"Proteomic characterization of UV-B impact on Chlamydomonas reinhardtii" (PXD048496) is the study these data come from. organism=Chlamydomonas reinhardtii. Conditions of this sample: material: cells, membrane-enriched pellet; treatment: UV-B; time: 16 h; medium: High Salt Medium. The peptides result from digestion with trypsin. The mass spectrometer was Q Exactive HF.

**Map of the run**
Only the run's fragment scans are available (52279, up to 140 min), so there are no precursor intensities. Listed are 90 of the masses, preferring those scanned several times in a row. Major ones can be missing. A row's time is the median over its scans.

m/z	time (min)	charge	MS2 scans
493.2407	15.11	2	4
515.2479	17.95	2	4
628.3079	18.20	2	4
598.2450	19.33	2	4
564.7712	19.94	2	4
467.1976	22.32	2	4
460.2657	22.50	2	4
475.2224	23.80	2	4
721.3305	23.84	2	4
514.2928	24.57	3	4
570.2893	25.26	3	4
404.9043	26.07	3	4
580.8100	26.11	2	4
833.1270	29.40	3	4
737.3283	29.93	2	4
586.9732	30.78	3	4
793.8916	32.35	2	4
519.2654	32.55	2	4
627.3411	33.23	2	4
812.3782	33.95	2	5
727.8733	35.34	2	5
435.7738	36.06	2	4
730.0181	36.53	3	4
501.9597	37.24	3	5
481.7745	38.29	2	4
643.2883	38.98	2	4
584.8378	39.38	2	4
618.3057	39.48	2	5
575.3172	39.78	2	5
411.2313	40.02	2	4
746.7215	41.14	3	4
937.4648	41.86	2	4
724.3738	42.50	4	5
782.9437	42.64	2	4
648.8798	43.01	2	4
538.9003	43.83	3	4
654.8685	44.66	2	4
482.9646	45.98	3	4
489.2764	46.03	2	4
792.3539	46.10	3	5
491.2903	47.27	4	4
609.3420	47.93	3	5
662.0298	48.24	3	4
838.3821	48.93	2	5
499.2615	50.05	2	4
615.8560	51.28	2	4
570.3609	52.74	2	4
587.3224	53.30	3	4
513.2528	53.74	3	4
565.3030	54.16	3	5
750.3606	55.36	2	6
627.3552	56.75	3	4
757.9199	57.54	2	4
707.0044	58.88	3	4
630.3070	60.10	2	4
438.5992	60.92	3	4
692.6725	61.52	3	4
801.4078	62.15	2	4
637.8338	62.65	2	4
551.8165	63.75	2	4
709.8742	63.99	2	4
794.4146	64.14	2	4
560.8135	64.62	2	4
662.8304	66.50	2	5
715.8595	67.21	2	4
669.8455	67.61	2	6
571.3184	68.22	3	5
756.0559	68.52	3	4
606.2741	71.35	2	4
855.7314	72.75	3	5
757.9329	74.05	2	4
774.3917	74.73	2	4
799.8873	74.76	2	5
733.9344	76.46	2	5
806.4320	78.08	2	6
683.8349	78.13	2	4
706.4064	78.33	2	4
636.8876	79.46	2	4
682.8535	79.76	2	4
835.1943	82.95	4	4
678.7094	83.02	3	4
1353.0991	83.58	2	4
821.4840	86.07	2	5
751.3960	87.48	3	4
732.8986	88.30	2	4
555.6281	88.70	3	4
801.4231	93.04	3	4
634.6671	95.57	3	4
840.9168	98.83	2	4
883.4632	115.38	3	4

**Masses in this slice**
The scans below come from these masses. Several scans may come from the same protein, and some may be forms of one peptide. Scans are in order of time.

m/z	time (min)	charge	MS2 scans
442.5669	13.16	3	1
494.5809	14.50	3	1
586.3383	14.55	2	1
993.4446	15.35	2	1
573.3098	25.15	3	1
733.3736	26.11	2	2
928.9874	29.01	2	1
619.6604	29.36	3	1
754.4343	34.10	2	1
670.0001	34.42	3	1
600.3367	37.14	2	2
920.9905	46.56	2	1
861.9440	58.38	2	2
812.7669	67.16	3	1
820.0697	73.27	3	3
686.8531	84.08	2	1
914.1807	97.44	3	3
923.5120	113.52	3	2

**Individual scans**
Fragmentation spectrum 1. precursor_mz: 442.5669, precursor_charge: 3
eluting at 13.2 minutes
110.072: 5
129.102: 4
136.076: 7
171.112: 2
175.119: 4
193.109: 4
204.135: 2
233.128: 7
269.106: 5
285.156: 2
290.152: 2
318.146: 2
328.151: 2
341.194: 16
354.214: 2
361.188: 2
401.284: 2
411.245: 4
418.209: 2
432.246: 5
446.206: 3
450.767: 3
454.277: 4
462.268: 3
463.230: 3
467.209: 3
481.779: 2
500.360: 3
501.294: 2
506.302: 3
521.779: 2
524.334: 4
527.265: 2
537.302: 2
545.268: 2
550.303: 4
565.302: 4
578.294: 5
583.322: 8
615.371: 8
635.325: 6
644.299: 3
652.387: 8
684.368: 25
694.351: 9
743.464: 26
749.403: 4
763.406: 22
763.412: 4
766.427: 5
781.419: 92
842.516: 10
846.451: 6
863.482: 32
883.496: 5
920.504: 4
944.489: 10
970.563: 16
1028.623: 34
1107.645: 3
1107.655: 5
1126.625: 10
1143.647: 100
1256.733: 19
Assignment: VGAGPYPTEIHGK
Estimated confidence: 95%
Lower-ranked matches: VAGGPYPTEIHGK (prob. 5%)
Protein: Adenylosuccinate synthetase, chloroplastic (PURA, A8IW34)
Assignments for the leading candidate: 110.072 (H immonium), 129.102 (a2), 136.076 (Y immonium), 204.135 (y2), 285.156 (b4), 318.146 (int. GPY), 328.151 (int. PTE), 341.194 (y3), 454.277 (y4), 527.265 (b6-H2O), 545.268 (b6), 578.294 (int. PTEIH), 583.322 (y5), 684.368 (y6), 763.412 (y7-H2O), 781.419 (y7), 944.489 (y8)

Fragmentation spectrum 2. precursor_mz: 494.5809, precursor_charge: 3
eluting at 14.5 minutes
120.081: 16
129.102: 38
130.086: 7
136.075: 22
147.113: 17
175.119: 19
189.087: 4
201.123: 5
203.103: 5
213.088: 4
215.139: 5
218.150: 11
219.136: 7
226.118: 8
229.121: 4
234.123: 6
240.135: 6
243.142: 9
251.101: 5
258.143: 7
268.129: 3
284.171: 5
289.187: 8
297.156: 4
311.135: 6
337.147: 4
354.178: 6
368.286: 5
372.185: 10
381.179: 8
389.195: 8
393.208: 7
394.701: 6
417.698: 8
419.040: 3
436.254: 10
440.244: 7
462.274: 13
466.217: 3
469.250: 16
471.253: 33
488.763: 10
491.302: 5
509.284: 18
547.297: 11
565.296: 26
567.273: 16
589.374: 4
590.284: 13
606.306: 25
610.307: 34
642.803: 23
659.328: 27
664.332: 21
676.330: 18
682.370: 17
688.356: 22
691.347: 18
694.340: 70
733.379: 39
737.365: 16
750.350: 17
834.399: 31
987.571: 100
Assignment: NKEVIGM(+15.99)EEFAAK
Estimated confidence: 99%
Lower-ranked matches: n/a
Protein: Uncharacterized protein (CHLRE_03g200250v5, A8IXQ5)
Assignments: 120.081 (F immonium), 129.102 (y1-H2O), 130.086 (y1-NH3), 147.113 (y1), 201.123 (y2-NH3), 218.150 (y2), 226.118 (b2-NH3), 243.142 (b2), 289.187 (y3), 354.178 (b3-H2O), 372.185 (b3), 394.701 (b7²⁺), 436.254 (y4), 471.253 (b4), 565.296 (y5), 676.330 (y6-H2O), 694.340 (y6), 834.399 (y8-CH4SO)

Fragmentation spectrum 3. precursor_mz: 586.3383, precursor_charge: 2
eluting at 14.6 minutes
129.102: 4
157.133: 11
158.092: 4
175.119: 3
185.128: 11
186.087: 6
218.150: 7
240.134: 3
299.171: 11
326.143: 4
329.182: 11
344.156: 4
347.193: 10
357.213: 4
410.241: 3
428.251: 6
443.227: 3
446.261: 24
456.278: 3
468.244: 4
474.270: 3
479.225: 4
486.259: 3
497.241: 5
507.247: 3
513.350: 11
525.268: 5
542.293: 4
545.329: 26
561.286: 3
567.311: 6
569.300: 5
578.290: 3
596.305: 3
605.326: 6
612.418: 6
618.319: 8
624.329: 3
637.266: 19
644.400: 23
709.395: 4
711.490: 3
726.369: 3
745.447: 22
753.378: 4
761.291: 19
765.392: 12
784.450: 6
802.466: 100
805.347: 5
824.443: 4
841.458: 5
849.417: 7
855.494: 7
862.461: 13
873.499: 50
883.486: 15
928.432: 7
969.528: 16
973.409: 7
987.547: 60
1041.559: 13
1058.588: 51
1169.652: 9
Assignment: IANAGTVVVEAK
Estimated confidence: 99%
Lower-ranked matches: n/a
Protein: malate dehydrogenase (MDH2, P93106)
Assignments: 129.102 (y1-H2O), 157.133 (a2), 158.092 (int. AN-CO), 185.128 (b2), 186.087 (int. AN), 218.150 (y2), 299.171 (b3), 329.182 (y3-H2O), 344.156 (int. NAGT), 347.193 (y3), 357.213 (int. GTVV), 428.251 (y4-H2O), 446.261 (y4), 545.329 (y5), 644.400 (y6), 709.395 (b8-NH3), 745.447 (y7), 784.450 (y8-H2O), 802.466 (y8), 855.494 (y9-H2O), 873.499 (y9), 969.528 (y10-H2O), 987.547 (y10), 1041.559 (y11-NH3), 1058.588 (y11)

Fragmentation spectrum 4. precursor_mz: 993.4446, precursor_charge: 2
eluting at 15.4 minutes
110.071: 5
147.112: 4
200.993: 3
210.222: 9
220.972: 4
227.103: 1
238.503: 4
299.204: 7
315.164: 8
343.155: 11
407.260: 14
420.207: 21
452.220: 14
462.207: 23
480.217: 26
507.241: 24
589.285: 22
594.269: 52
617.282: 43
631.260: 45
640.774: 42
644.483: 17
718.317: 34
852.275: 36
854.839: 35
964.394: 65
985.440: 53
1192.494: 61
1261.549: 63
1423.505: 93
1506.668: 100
Assignment: (+42.01)-AQTHHTMDVESLSSSEGK
Estimated confidence: 98%
Lower-ranked matches: n/a
Protein: GPR1/FUN34/yaaH family protein (CHLRE_17g702900v5, A0A2K3CP17)
Assignments: 110.071 (H immonium), 147.112 (y1), 315.164 (a3), 343.155 (b3), 420.207 (y4), 452.220 (a4), 462.207 (b4-H2O), 480.217 (b4), 507.241 (y5), 589.285 (a5), 594.269 (y6), 617.282 (b5), 631.260 (b11-H2O²⁺), 718.317 (b6), 964.394 (b8), 1192.494 (b10), 1261.549 (b11-H2O), 1506.668 (y14)

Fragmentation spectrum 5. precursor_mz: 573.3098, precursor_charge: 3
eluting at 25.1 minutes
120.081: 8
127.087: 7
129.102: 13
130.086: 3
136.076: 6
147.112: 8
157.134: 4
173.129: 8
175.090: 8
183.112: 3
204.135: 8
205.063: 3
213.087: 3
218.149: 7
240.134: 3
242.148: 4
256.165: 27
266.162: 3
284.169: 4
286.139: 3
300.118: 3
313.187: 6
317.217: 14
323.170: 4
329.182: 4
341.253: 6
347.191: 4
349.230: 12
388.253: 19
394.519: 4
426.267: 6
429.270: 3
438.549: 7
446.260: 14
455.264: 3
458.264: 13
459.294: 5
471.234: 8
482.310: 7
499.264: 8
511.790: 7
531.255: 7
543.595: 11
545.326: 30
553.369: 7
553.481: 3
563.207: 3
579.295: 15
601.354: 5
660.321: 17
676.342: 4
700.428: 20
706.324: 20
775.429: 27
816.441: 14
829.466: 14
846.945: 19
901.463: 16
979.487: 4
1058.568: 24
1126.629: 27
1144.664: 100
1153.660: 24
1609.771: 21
Relative to scan 3, this peptide measures about 546.25 Da heavier. Recurring here: that scan's y2, y3, y4 and y5.
Assignment: AMTDKIANAGTVVVEAK
Estimated confidence: 90%
Lower-ranked matches: n/a
Protein: malate dehydrogenase (MDH2, P93106)
Assignments: 129.102 (y1-H2O), 130.086 (y1-NH3), 147.112 (y1), 175.090 (a2), 218.149 (y2), 329.182 (y3-H2O), 347.191 (y3), 446.260 (y4), 545.326 (y5), 1153.660 (y12-H2O)

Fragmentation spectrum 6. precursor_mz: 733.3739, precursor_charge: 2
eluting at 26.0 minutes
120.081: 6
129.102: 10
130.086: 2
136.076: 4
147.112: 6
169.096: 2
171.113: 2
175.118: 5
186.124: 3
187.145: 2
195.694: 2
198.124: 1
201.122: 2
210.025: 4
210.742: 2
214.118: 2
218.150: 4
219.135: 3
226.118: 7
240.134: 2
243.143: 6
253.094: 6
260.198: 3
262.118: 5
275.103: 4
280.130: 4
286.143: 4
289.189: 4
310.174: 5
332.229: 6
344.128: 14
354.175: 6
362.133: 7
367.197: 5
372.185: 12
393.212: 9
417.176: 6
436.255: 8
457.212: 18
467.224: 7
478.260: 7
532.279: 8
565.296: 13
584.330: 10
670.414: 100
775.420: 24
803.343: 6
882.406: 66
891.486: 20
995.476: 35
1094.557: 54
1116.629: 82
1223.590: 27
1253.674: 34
Compared with scan 2, this peptide measures about 15.99 Da lighter. Recurring here: scan 2's b2, b3, y1, y2, y3, y4 and y5.
Assignment: NKEVIGMEEFAAK
Estimated confidence: 99%
Lower-ranked matches: n/a
Protein: Uncharacterized protein (CHLRE_03g200250v5, A8IXQ5)
Assignments: 120.081 (F immonium), 129.102 (y1-H2O), 130.086 (y1-NH3), 147.112 (y1), 201.122 (y2-NH3), 218.150 (y2), 226.118 (b2-NH3), 243.143 (b2), 289.189 (y3), 354.175 (b3-H2O), 372.185 (b3), 436.255 (y4), 565.296 (y5), 584.330 (b5), 882.406 (y8), 995.476 (y9), 1094.557 (y10), 1223.590 (y11)

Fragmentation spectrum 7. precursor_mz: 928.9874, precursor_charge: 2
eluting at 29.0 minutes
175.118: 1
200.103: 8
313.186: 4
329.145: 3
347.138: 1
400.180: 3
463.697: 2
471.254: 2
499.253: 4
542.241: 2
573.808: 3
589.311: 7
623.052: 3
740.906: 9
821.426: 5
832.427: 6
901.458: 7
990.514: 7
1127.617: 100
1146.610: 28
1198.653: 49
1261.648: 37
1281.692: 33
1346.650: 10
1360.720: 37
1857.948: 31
Assignment: AQLAQM(+15.99)APVVKDEWVR
Estimated confidence: 90%
Lower-ranked matches: n/a
Protein: GPR1/FUN34/yaaH family protein (CHLRE_17g702900v5, A0A2K3CP17)
Assignments: 175.118 (y1), 200.103 (b2), 313.186 (b3), 347.138 (int. AQM(+15.99)), 589.311 (y4), 832.427 (y6), 1127.617 (y9), 1198.653 (y10), 1281.692 (y11-CH4SO)

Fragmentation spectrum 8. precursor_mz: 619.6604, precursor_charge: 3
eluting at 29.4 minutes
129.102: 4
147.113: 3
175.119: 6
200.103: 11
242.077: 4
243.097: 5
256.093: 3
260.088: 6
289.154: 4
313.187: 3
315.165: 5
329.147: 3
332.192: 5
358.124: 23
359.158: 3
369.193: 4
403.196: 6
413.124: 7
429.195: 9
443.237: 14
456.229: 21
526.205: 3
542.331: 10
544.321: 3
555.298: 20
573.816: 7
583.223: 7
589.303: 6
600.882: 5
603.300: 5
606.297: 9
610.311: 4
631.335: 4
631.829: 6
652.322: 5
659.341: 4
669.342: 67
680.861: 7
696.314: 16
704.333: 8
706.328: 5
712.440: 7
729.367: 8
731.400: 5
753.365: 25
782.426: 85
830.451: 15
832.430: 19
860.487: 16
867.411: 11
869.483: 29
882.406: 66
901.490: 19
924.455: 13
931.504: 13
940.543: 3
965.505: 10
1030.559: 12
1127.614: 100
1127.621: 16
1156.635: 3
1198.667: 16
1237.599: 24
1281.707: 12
Same neutral mass as scan 7, in a different charge state and at about the same time. The peaks in common include that scan's b2, b3, y1, y4, y6, y9 and y10.
Assignment: AQLAQM(+15.99)APVVKDEWVR
Estimated confidence: 99%
Lower-ranked matches: n/a
Protein: GPR1/FUN34/yaaH family protein (CHLRE_17g702900v5, A0A2K3CP17)
Assignments: 175.119 (y1), 200.103 (b2), 313.187 (b3), 443.237 (y3-NH3), 589.303 (y4), 704.333 (y5), 832.430 (y6), 931.504 (y7), 1030.559 (y8), 1127.621 (y9), 1198.667 (y10)

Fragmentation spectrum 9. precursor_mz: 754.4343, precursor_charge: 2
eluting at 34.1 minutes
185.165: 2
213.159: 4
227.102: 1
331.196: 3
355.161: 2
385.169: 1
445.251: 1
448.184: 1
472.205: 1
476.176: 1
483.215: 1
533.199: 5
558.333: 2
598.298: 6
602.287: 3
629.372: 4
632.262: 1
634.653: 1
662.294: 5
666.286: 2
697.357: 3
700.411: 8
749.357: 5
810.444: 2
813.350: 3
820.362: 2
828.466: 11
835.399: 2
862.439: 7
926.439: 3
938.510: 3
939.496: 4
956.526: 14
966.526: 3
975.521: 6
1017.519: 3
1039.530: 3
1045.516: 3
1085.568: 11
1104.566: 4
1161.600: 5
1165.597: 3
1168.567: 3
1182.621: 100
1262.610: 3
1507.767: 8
Assignment: LVIPEQQAALQAAR
Estimated confidence: 99%
Lower-ranked matches: n/a
Protein: Uncharacterized protein (CHLRE_01g049900v5, A0A2K3E7Y7)
Assignments: 185.165 (a2), 213.159 (b2), 227.102 (int. PE), 355.161 (int. PEQ), 445.251 (y4), 558.333 (y5), 629.372 (y6), 700.411 (y7), 828.466 (y8), 939.496 (y9-NH3), 956.526 (y9), 1085.568 (y10), 1165.597 (y11-NH3), 1182.621 (y11)

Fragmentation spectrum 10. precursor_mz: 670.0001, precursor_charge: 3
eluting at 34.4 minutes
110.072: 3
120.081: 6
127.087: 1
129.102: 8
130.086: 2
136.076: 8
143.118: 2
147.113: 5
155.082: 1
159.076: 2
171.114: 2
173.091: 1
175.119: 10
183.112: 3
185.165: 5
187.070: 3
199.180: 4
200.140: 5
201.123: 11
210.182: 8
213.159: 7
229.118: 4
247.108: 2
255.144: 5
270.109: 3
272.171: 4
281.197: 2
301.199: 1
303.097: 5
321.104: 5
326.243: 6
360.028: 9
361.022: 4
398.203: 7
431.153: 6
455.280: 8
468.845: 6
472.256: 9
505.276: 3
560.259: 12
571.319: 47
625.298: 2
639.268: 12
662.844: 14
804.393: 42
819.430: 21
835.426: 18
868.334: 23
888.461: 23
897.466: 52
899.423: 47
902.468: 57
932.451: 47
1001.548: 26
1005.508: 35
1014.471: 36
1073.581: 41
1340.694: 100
Assignment: RANLYADAGADATFVEAPR
Estimated confidence: 99%
Lower-ranked matches: n/a
Protein: Uncharacterized protein (CHLRE_03g200250v5, A8IXQ5)
Assignments: 120.081 (F immonium), 136.076 (Y immonium), 175.119 (y1), 255.144 (y2-NH3), 272.171 (y2), 455.280 (b4), 472.256 (y4), 571.319 (y5), 804.393 (b7), 819.430 (y7), 932.451 (b9), 1005.508 (y9)

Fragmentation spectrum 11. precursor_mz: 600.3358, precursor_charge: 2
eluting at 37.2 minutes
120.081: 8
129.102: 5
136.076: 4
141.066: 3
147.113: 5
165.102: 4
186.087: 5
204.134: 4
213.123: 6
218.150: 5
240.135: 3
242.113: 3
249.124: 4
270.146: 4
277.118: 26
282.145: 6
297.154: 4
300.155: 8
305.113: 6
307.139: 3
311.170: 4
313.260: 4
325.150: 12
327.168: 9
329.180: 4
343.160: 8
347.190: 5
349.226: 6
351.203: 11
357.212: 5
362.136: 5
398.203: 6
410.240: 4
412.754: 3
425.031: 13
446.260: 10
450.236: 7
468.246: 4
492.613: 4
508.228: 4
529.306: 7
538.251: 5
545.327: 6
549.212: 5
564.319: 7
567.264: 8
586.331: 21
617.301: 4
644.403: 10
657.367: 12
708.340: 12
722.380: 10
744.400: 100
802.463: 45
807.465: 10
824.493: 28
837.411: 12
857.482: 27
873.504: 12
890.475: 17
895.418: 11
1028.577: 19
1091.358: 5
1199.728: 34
Relative to scan 3, this peptide measures about 27.99 Da heavier. The peaks in common include scan 3's y2, y3, y4, y5, y6, y8 and y9. Moved by the same mass: that scan's b2 to 213.123, b3 to 327.168.
Assignment: (+27.99)-IANAGTVVVEAK
Estimated confidence: 85%
Lower-ranked matches: none of these (prob. 15%)
Protein: malate dehydrogenase (MDH2, P93106)
Assignments: 129.102 (y1-H2O), 147.113 (y1), 213.123 (b2), 218.150 (y2), 327.168 (b3), 329.180 (y3-H2O), 347.190 (y3), 398.203 (b4), 446.260 (y4), 545.327 (y5), 644.403 (y6), 802.463 (y8), 873.504 (y9)

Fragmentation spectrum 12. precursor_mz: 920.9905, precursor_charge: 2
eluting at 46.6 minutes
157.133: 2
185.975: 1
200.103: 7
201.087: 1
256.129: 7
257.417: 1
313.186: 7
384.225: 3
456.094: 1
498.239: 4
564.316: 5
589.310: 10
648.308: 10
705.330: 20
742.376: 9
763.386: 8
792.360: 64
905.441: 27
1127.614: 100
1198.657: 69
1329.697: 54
Against scan 8, the neutral mass is about 15.99 Da lighter. The peaks in common include scan 8's b2, b3, y4, y9 and y10.
Assignment: AQLAQMAPVVKDEWVR
Estimated confidence: 90%
Lower-ranked matches: n/a
Protein: GPR1/FUN34/yaaH family protein (CHLRE_17g702900v5, A0A2K3CP17)
Assignments: 200.103 (b2), 313.186 (b3), 384.225 (b4), 564.316 (y9²⁺), 589.310 (y4), 1127.614 (y9), 1198.657 (y10), 1329.697 (y11)

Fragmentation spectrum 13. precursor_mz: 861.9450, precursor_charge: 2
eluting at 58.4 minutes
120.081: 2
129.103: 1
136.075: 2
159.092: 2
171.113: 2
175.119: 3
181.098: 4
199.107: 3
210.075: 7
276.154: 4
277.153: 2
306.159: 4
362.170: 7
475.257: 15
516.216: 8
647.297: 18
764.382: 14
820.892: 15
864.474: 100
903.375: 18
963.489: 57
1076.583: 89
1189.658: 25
Assignment: GDPTYLIVTADSTIEK
Estimated confidence: 90%
Lower-ranked matches: n/a
Protein: Cytochrome b6-f complex iron-sulfur subunit, chloroplastic (petC, P49728)
Assignments: 136.075 (Y immonium), 171.113 (int. PT-CO), 181.098 (int. PT-H2O), 199.107 (int. PT), 276.154 (y2), 277.153 (int. YL), 362.170 (int. PTY), 647.297 (b6), 963.489 (y9), 1076.583 (y10), 1189.658 (y11)

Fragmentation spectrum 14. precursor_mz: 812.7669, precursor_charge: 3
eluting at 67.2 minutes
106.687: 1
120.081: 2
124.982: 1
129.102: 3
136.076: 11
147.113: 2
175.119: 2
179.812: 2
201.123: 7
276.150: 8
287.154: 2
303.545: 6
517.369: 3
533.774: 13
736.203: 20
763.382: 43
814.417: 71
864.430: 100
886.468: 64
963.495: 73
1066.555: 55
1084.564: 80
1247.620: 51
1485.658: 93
Assignment: SLSQGLKGDPTYLIVTADSTIEK
Estimated confidence: 90%
Lower-ranked matches: n/a
Protein: Cytochrome b6-f complex iron-sulfur subunit, chloroplastic (petC, P49728)
Assignments: 129.102 (y1-H2O), 136.076 (Y immonium), 147.113 (y1), 201.123 (b2), 276.150 (y2), 533.774 (b11-H2O²⁺), 763.382 (y7), 864.430 (y8), 886.468 (b9), 963.495 (y9), 1066.555 (b11-H2O), 1084.564 (b11), 1247.620 (b12)

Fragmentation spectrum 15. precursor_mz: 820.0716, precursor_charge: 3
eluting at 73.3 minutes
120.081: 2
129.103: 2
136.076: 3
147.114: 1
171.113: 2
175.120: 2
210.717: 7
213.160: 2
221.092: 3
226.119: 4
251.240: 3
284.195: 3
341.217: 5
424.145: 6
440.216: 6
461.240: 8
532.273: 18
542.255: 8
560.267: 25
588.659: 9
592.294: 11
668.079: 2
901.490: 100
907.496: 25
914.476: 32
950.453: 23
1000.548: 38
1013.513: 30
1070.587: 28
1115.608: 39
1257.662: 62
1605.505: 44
Assignment: YGLNAVC(+57.02)THLGC(+57.02)VVPWVAAENK
Estimated confidence: 60%
Lower-ranked matches: none of these (prob. 40%)
Protein: Cytochrome b6-f complex iron-sulfur subunit, chloroplastic (petC, P49728), if the peptide is right
Assignments: 129.103 (y1-H2O), 136.076 (Y immonium), 147.114 (y1), 221.092 (b2), 461.240 (y4), 532.273 (y5), 914.476 (y8)

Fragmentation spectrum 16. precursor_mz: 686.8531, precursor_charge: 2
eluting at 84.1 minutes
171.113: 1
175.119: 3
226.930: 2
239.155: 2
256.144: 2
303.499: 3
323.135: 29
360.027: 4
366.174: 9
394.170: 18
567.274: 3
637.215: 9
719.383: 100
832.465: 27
Assignment: (-17.03)-QPNAFLPFGVGSR
Estimated confidence: 90%
Lower-ranked matches: n/a
Protein: Cytochrome P450 (CHLRE_08g384000v5, A0A2K3DI95)
Assignments: 175.119 (y1), 323.135 (b3), 366.174 (a4), 394.170 (b4), 719.383 (y7), 832.465 (y8)

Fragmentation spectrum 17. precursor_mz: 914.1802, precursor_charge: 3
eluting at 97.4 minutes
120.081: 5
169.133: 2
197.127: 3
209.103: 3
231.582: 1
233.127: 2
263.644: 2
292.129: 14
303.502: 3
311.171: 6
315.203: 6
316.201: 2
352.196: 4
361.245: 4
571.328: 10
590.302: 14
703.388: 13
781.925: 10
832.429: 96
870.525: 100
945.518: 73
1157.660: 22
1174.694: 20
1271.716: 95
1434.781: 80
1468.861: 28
Assignment: HAPNAVLEIITNPVNSTVPIAVETLK
Estimated confidence: 90%
Lower-ranked matches: n/a
Protein: malate dehydrogenase (MDH2, P93106)
Assignments: 169.133 (int. PV-CO), 197.127 (int. PV), 209.103 (b2), 311.171 (int. NPV), 352.196 (b7²⁺), 361.245 (y3), 571.328 (b11-H2O²⁺), 590.302 (b6), 703.388 (b7), 832.429 (b8), 870.525 (y8), 945.518 (b9), 1157.660 (y11), 1271.716 (y12)

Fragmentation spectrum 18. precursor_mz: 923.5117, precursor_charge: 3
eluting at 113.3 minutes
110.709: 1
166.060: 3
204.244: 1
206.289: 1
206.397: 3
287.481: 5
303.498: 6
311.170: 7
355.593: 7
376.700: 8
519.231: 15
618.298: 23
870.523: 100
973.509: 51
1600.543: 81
Assignment: (+27.99)-HAPNAVLEIITNPVNSTVPIAVETLK
Estimated confidence: 35%
Lower-ranked matches: none of these (prob. 65%)
Protein: malate dehydrogenase (MDH2, P93106), if the peptide is right
Assignments: 166.060 (b1), 311.170 (int. NPV), 519.231 (b5), 618.298 (b6), 870.523 (y8), 973.509 (b9)

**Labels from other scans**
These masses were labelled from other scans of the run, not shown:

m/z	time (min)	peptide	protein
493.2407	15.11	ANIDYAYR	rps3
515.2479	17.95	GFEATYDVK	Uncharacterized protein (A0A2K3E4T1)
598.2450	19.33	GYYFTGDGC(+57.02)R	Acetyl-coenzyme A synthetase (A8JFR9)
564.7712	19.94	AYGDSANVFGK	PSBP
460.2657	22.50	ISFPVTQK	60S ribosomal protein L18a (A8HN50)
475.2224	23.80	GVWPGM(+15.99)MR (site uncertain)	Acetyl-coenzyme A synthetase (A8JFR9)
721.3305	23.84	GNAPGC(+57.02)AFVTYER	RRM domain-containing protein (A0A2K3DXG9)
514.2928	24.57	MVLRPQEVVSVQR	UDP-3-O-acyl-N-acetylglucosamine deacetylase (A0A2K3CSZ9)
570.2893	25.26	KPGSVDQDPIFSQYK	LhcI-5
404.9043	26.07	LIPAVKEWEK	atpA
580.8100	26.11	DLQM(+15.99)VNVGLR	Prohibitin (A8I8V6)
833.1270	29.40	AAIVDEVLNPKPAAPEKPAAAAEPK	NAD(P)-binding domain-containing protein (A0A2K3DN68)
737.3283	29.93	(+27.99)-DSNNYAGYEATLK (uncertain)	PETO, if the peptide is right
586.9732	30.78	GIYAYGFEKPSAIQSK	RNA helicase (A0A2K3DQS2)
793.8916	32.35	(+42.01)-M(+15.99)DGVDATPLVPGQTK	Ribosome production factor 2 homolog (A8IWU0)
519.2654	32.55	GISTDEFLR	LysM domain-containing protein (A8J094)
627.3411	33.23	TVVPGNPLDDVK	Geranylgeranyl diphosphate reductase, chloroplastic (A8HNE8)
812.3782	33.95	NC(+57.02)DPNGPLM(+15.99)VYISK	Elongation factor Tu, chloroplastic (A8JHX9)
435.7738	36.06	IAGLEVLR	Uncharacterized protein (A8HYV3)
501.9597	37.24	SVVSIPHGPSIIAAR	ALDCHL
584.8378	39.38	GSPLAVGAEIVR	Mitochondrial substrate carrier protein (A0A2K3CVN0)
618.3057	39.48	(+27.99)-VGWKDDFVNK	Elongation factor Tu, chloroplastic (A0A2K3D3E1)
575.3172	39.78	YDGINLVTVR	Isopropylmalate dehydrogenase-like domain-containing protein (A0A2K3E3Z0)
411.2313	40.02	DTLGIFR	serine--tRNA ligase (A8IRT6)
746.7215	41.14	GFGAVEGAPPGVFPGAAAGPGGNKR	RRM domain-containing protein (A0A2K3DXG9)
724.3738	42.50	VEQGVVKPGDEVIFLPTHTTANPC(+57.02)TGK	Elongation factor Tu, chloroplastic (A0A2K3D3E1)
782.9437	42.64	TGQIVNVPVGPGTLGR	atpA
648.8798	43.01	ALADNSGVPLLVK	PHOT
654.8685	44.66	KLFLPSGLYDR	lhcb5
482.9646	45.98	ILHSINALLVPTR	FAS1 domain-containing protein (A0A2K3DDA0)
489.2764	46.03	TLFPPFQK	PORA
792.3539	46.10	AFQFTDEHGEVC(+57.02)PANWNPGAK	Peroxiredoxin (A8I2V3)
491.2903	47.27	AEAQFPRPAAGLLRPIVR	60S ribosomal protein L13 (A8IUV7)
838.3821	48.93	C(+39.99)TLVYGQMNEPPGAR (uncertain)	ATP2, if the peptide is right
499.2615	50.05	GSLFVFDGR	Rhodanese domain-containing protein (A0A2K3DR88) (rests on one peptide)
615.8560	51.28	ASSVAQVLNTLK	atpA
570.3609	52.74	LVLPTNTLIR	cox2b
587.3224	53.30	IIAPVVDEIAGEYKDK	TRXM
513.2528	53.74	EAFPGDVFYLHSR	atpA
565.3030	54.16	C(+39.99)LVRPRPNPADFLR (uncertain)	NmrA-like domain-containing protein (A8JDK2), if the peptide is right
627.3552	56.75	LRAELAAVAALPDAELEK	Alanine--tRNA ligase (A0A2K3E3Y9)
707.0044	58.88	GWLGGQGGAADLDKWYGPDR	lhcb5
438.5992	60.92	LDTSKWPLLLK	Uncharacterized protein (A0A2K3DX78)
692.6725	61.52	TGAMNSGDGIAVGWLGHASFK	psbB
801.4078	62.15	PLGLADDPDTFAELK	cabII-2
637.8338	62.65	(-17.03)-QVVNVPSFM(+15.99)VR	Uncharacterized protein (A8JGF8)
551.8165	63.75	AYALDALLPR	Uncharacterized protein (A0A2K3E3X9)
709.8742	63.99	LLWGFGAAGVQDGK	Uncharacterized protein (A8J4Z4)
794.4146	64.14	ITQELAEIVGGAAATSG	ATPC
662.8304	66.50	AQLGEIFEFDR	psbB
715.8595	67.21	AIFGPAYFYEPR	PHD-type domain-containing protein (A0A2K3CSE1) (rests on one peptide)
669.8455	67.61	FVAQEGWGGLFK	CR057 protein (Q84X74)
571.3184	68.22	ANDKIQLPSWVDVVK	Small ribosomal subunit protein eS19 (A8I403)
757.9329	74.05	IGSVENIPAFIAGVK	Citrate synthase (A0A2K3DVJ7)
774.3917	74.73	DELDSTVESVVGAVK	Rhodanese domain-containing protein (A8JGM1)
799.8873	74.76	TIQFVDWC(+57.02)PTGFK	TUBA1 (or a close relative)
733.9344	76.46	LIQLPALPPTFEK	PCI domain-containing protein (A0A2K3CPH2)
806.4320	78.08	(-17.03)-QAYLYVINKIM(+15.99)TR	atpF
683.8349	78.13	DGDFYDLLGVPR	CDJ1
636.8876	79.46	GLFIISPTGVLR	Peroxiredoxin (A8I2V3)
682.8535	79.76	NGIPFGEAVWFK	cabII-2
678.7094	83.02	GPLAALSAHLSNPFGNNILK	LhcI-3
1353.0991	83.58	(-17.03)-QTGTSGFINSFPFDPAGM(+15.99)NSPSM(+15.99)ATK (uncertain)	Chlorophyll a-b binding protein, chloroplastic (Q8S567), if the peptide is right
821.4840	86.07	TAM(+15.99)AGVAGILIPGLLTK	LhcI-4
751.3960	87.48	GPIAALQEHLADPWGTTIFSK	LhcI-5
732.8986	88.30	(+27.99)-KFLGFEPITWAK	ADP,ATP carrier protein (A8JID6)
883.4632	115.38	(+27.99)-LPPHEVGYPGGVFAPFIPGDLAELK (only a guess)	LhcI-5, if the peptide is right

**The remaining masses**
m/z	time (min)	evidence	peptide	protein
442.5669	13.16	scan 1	VGAGPYPTEIHGK	PURA
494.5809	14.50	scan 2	NKEVIGM(+15.99)EEFAAK	Uncharacterized protein (A8IXQ5)
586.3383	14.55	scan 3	IANAGTVVVEAK	MDH2
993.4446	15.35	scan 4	(+42.01)-AQTHHTMDVESLSSSEGK	GPR1/FUN34/yaaH family protein (A0A2K3CP17)
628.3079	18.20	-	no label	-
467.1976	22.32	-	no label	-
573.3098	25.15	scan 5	AMTDKIANAGTVVVEAK	MDH2
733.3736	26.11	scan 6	NKEVIGMEEFAAK	Uncharacterized protein (A8IXQ5)
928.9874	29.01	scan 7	AQLAQM(+15.99)APVVKDEWVR	GPR1/FUN34/yaaH family protein (A0A2K3CP17)
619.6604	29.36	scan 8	AQLAQM(+15.99)APVVKDEWVR	GPR1/FUN34/yaaH family protein (A0A2K3CP17)
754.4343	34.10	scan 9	LVIPEQQAALQAAR	Uncharacterized protein (A0A2K3E7Y7)
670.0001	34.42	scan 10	RANLYADAGADATFVEAPR	Uncharacterized protein (A8IXQ5)
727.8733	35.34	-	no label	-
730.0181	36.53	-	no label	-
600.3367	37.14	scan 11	(+27.99)-IANAGTVVVEAK	MDH2
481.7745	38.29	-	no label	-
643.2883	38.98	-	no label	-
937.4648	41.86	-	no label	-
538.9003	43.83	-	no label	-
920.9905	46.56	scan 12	AQLAQMAPVVKDEWVR	GPR1/FUN34/yaaH family protein (A0A2K3CP17)
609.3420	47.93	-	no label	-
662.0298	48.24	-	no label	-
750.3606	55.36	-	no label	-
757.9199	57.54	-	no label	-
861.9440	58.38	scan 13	GDPTYLIVTADSTIEK	petC
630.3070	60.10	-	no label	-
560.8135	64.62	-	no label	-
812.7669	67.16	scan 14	SLSQGLKGDPTYLIVTADSTIEK	petC
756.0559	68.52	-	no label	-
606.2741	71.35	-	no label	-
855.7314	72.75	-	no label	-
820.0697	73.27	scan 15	YGLNAVC(+57.02)THLGC(+57.02)VVPWVAAENK (uncertain)	petC, if the peptide is right
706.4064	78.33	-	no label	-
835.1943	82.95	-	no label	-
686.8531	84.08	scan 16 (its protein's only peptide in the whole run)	(-17.03)-QPNAFLPFGVGSR	Cytochrome P450 (A0A2K3DI95) (rests on one peptide)
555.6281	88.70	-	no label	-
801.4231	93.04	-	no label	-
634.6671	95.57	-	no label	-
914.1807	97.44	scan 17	HAPNAVLEIITNPVNSTVPIAVETLK	MDH2
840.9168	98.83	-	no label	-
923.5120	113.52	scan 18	(+27.99)-HAPNAVLEIITNPVNSTVPIAVETLK (only a guess)	MDH2, if the peptide is right

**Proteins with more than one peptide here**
- Scans 2, 6 and 10: 2 peptides of Uncharacterized protein (CHLRE_03g200250v5, A8IXQ5). These scans cover residues 161-173 and 209-227 of its 346 residues.
- Scans 3, 5, 11 and 17: 3 peptides of malate dehydrogenase (MDH2, P93106). These scans cover residues 143-168 and 237-253 of its 355 residues. Scan 18 may belong here too.
- Scans 4, 7, 8 and 12: 2 peptides of GPR1/FUN34/yaaH family protein (CHLRE_17g702900v5, A0A2K3CP17). These scans cover residues 2-19 and 22-37 of its 222 residues.
- Scans 13 and 14: 2 peptides of Cytochrome b6-f complex iron-sulfur subunit, chloroplastic (petC, P49728). These scans cover residues 105-127 of its 206 residues. Scan 15 may belong here too.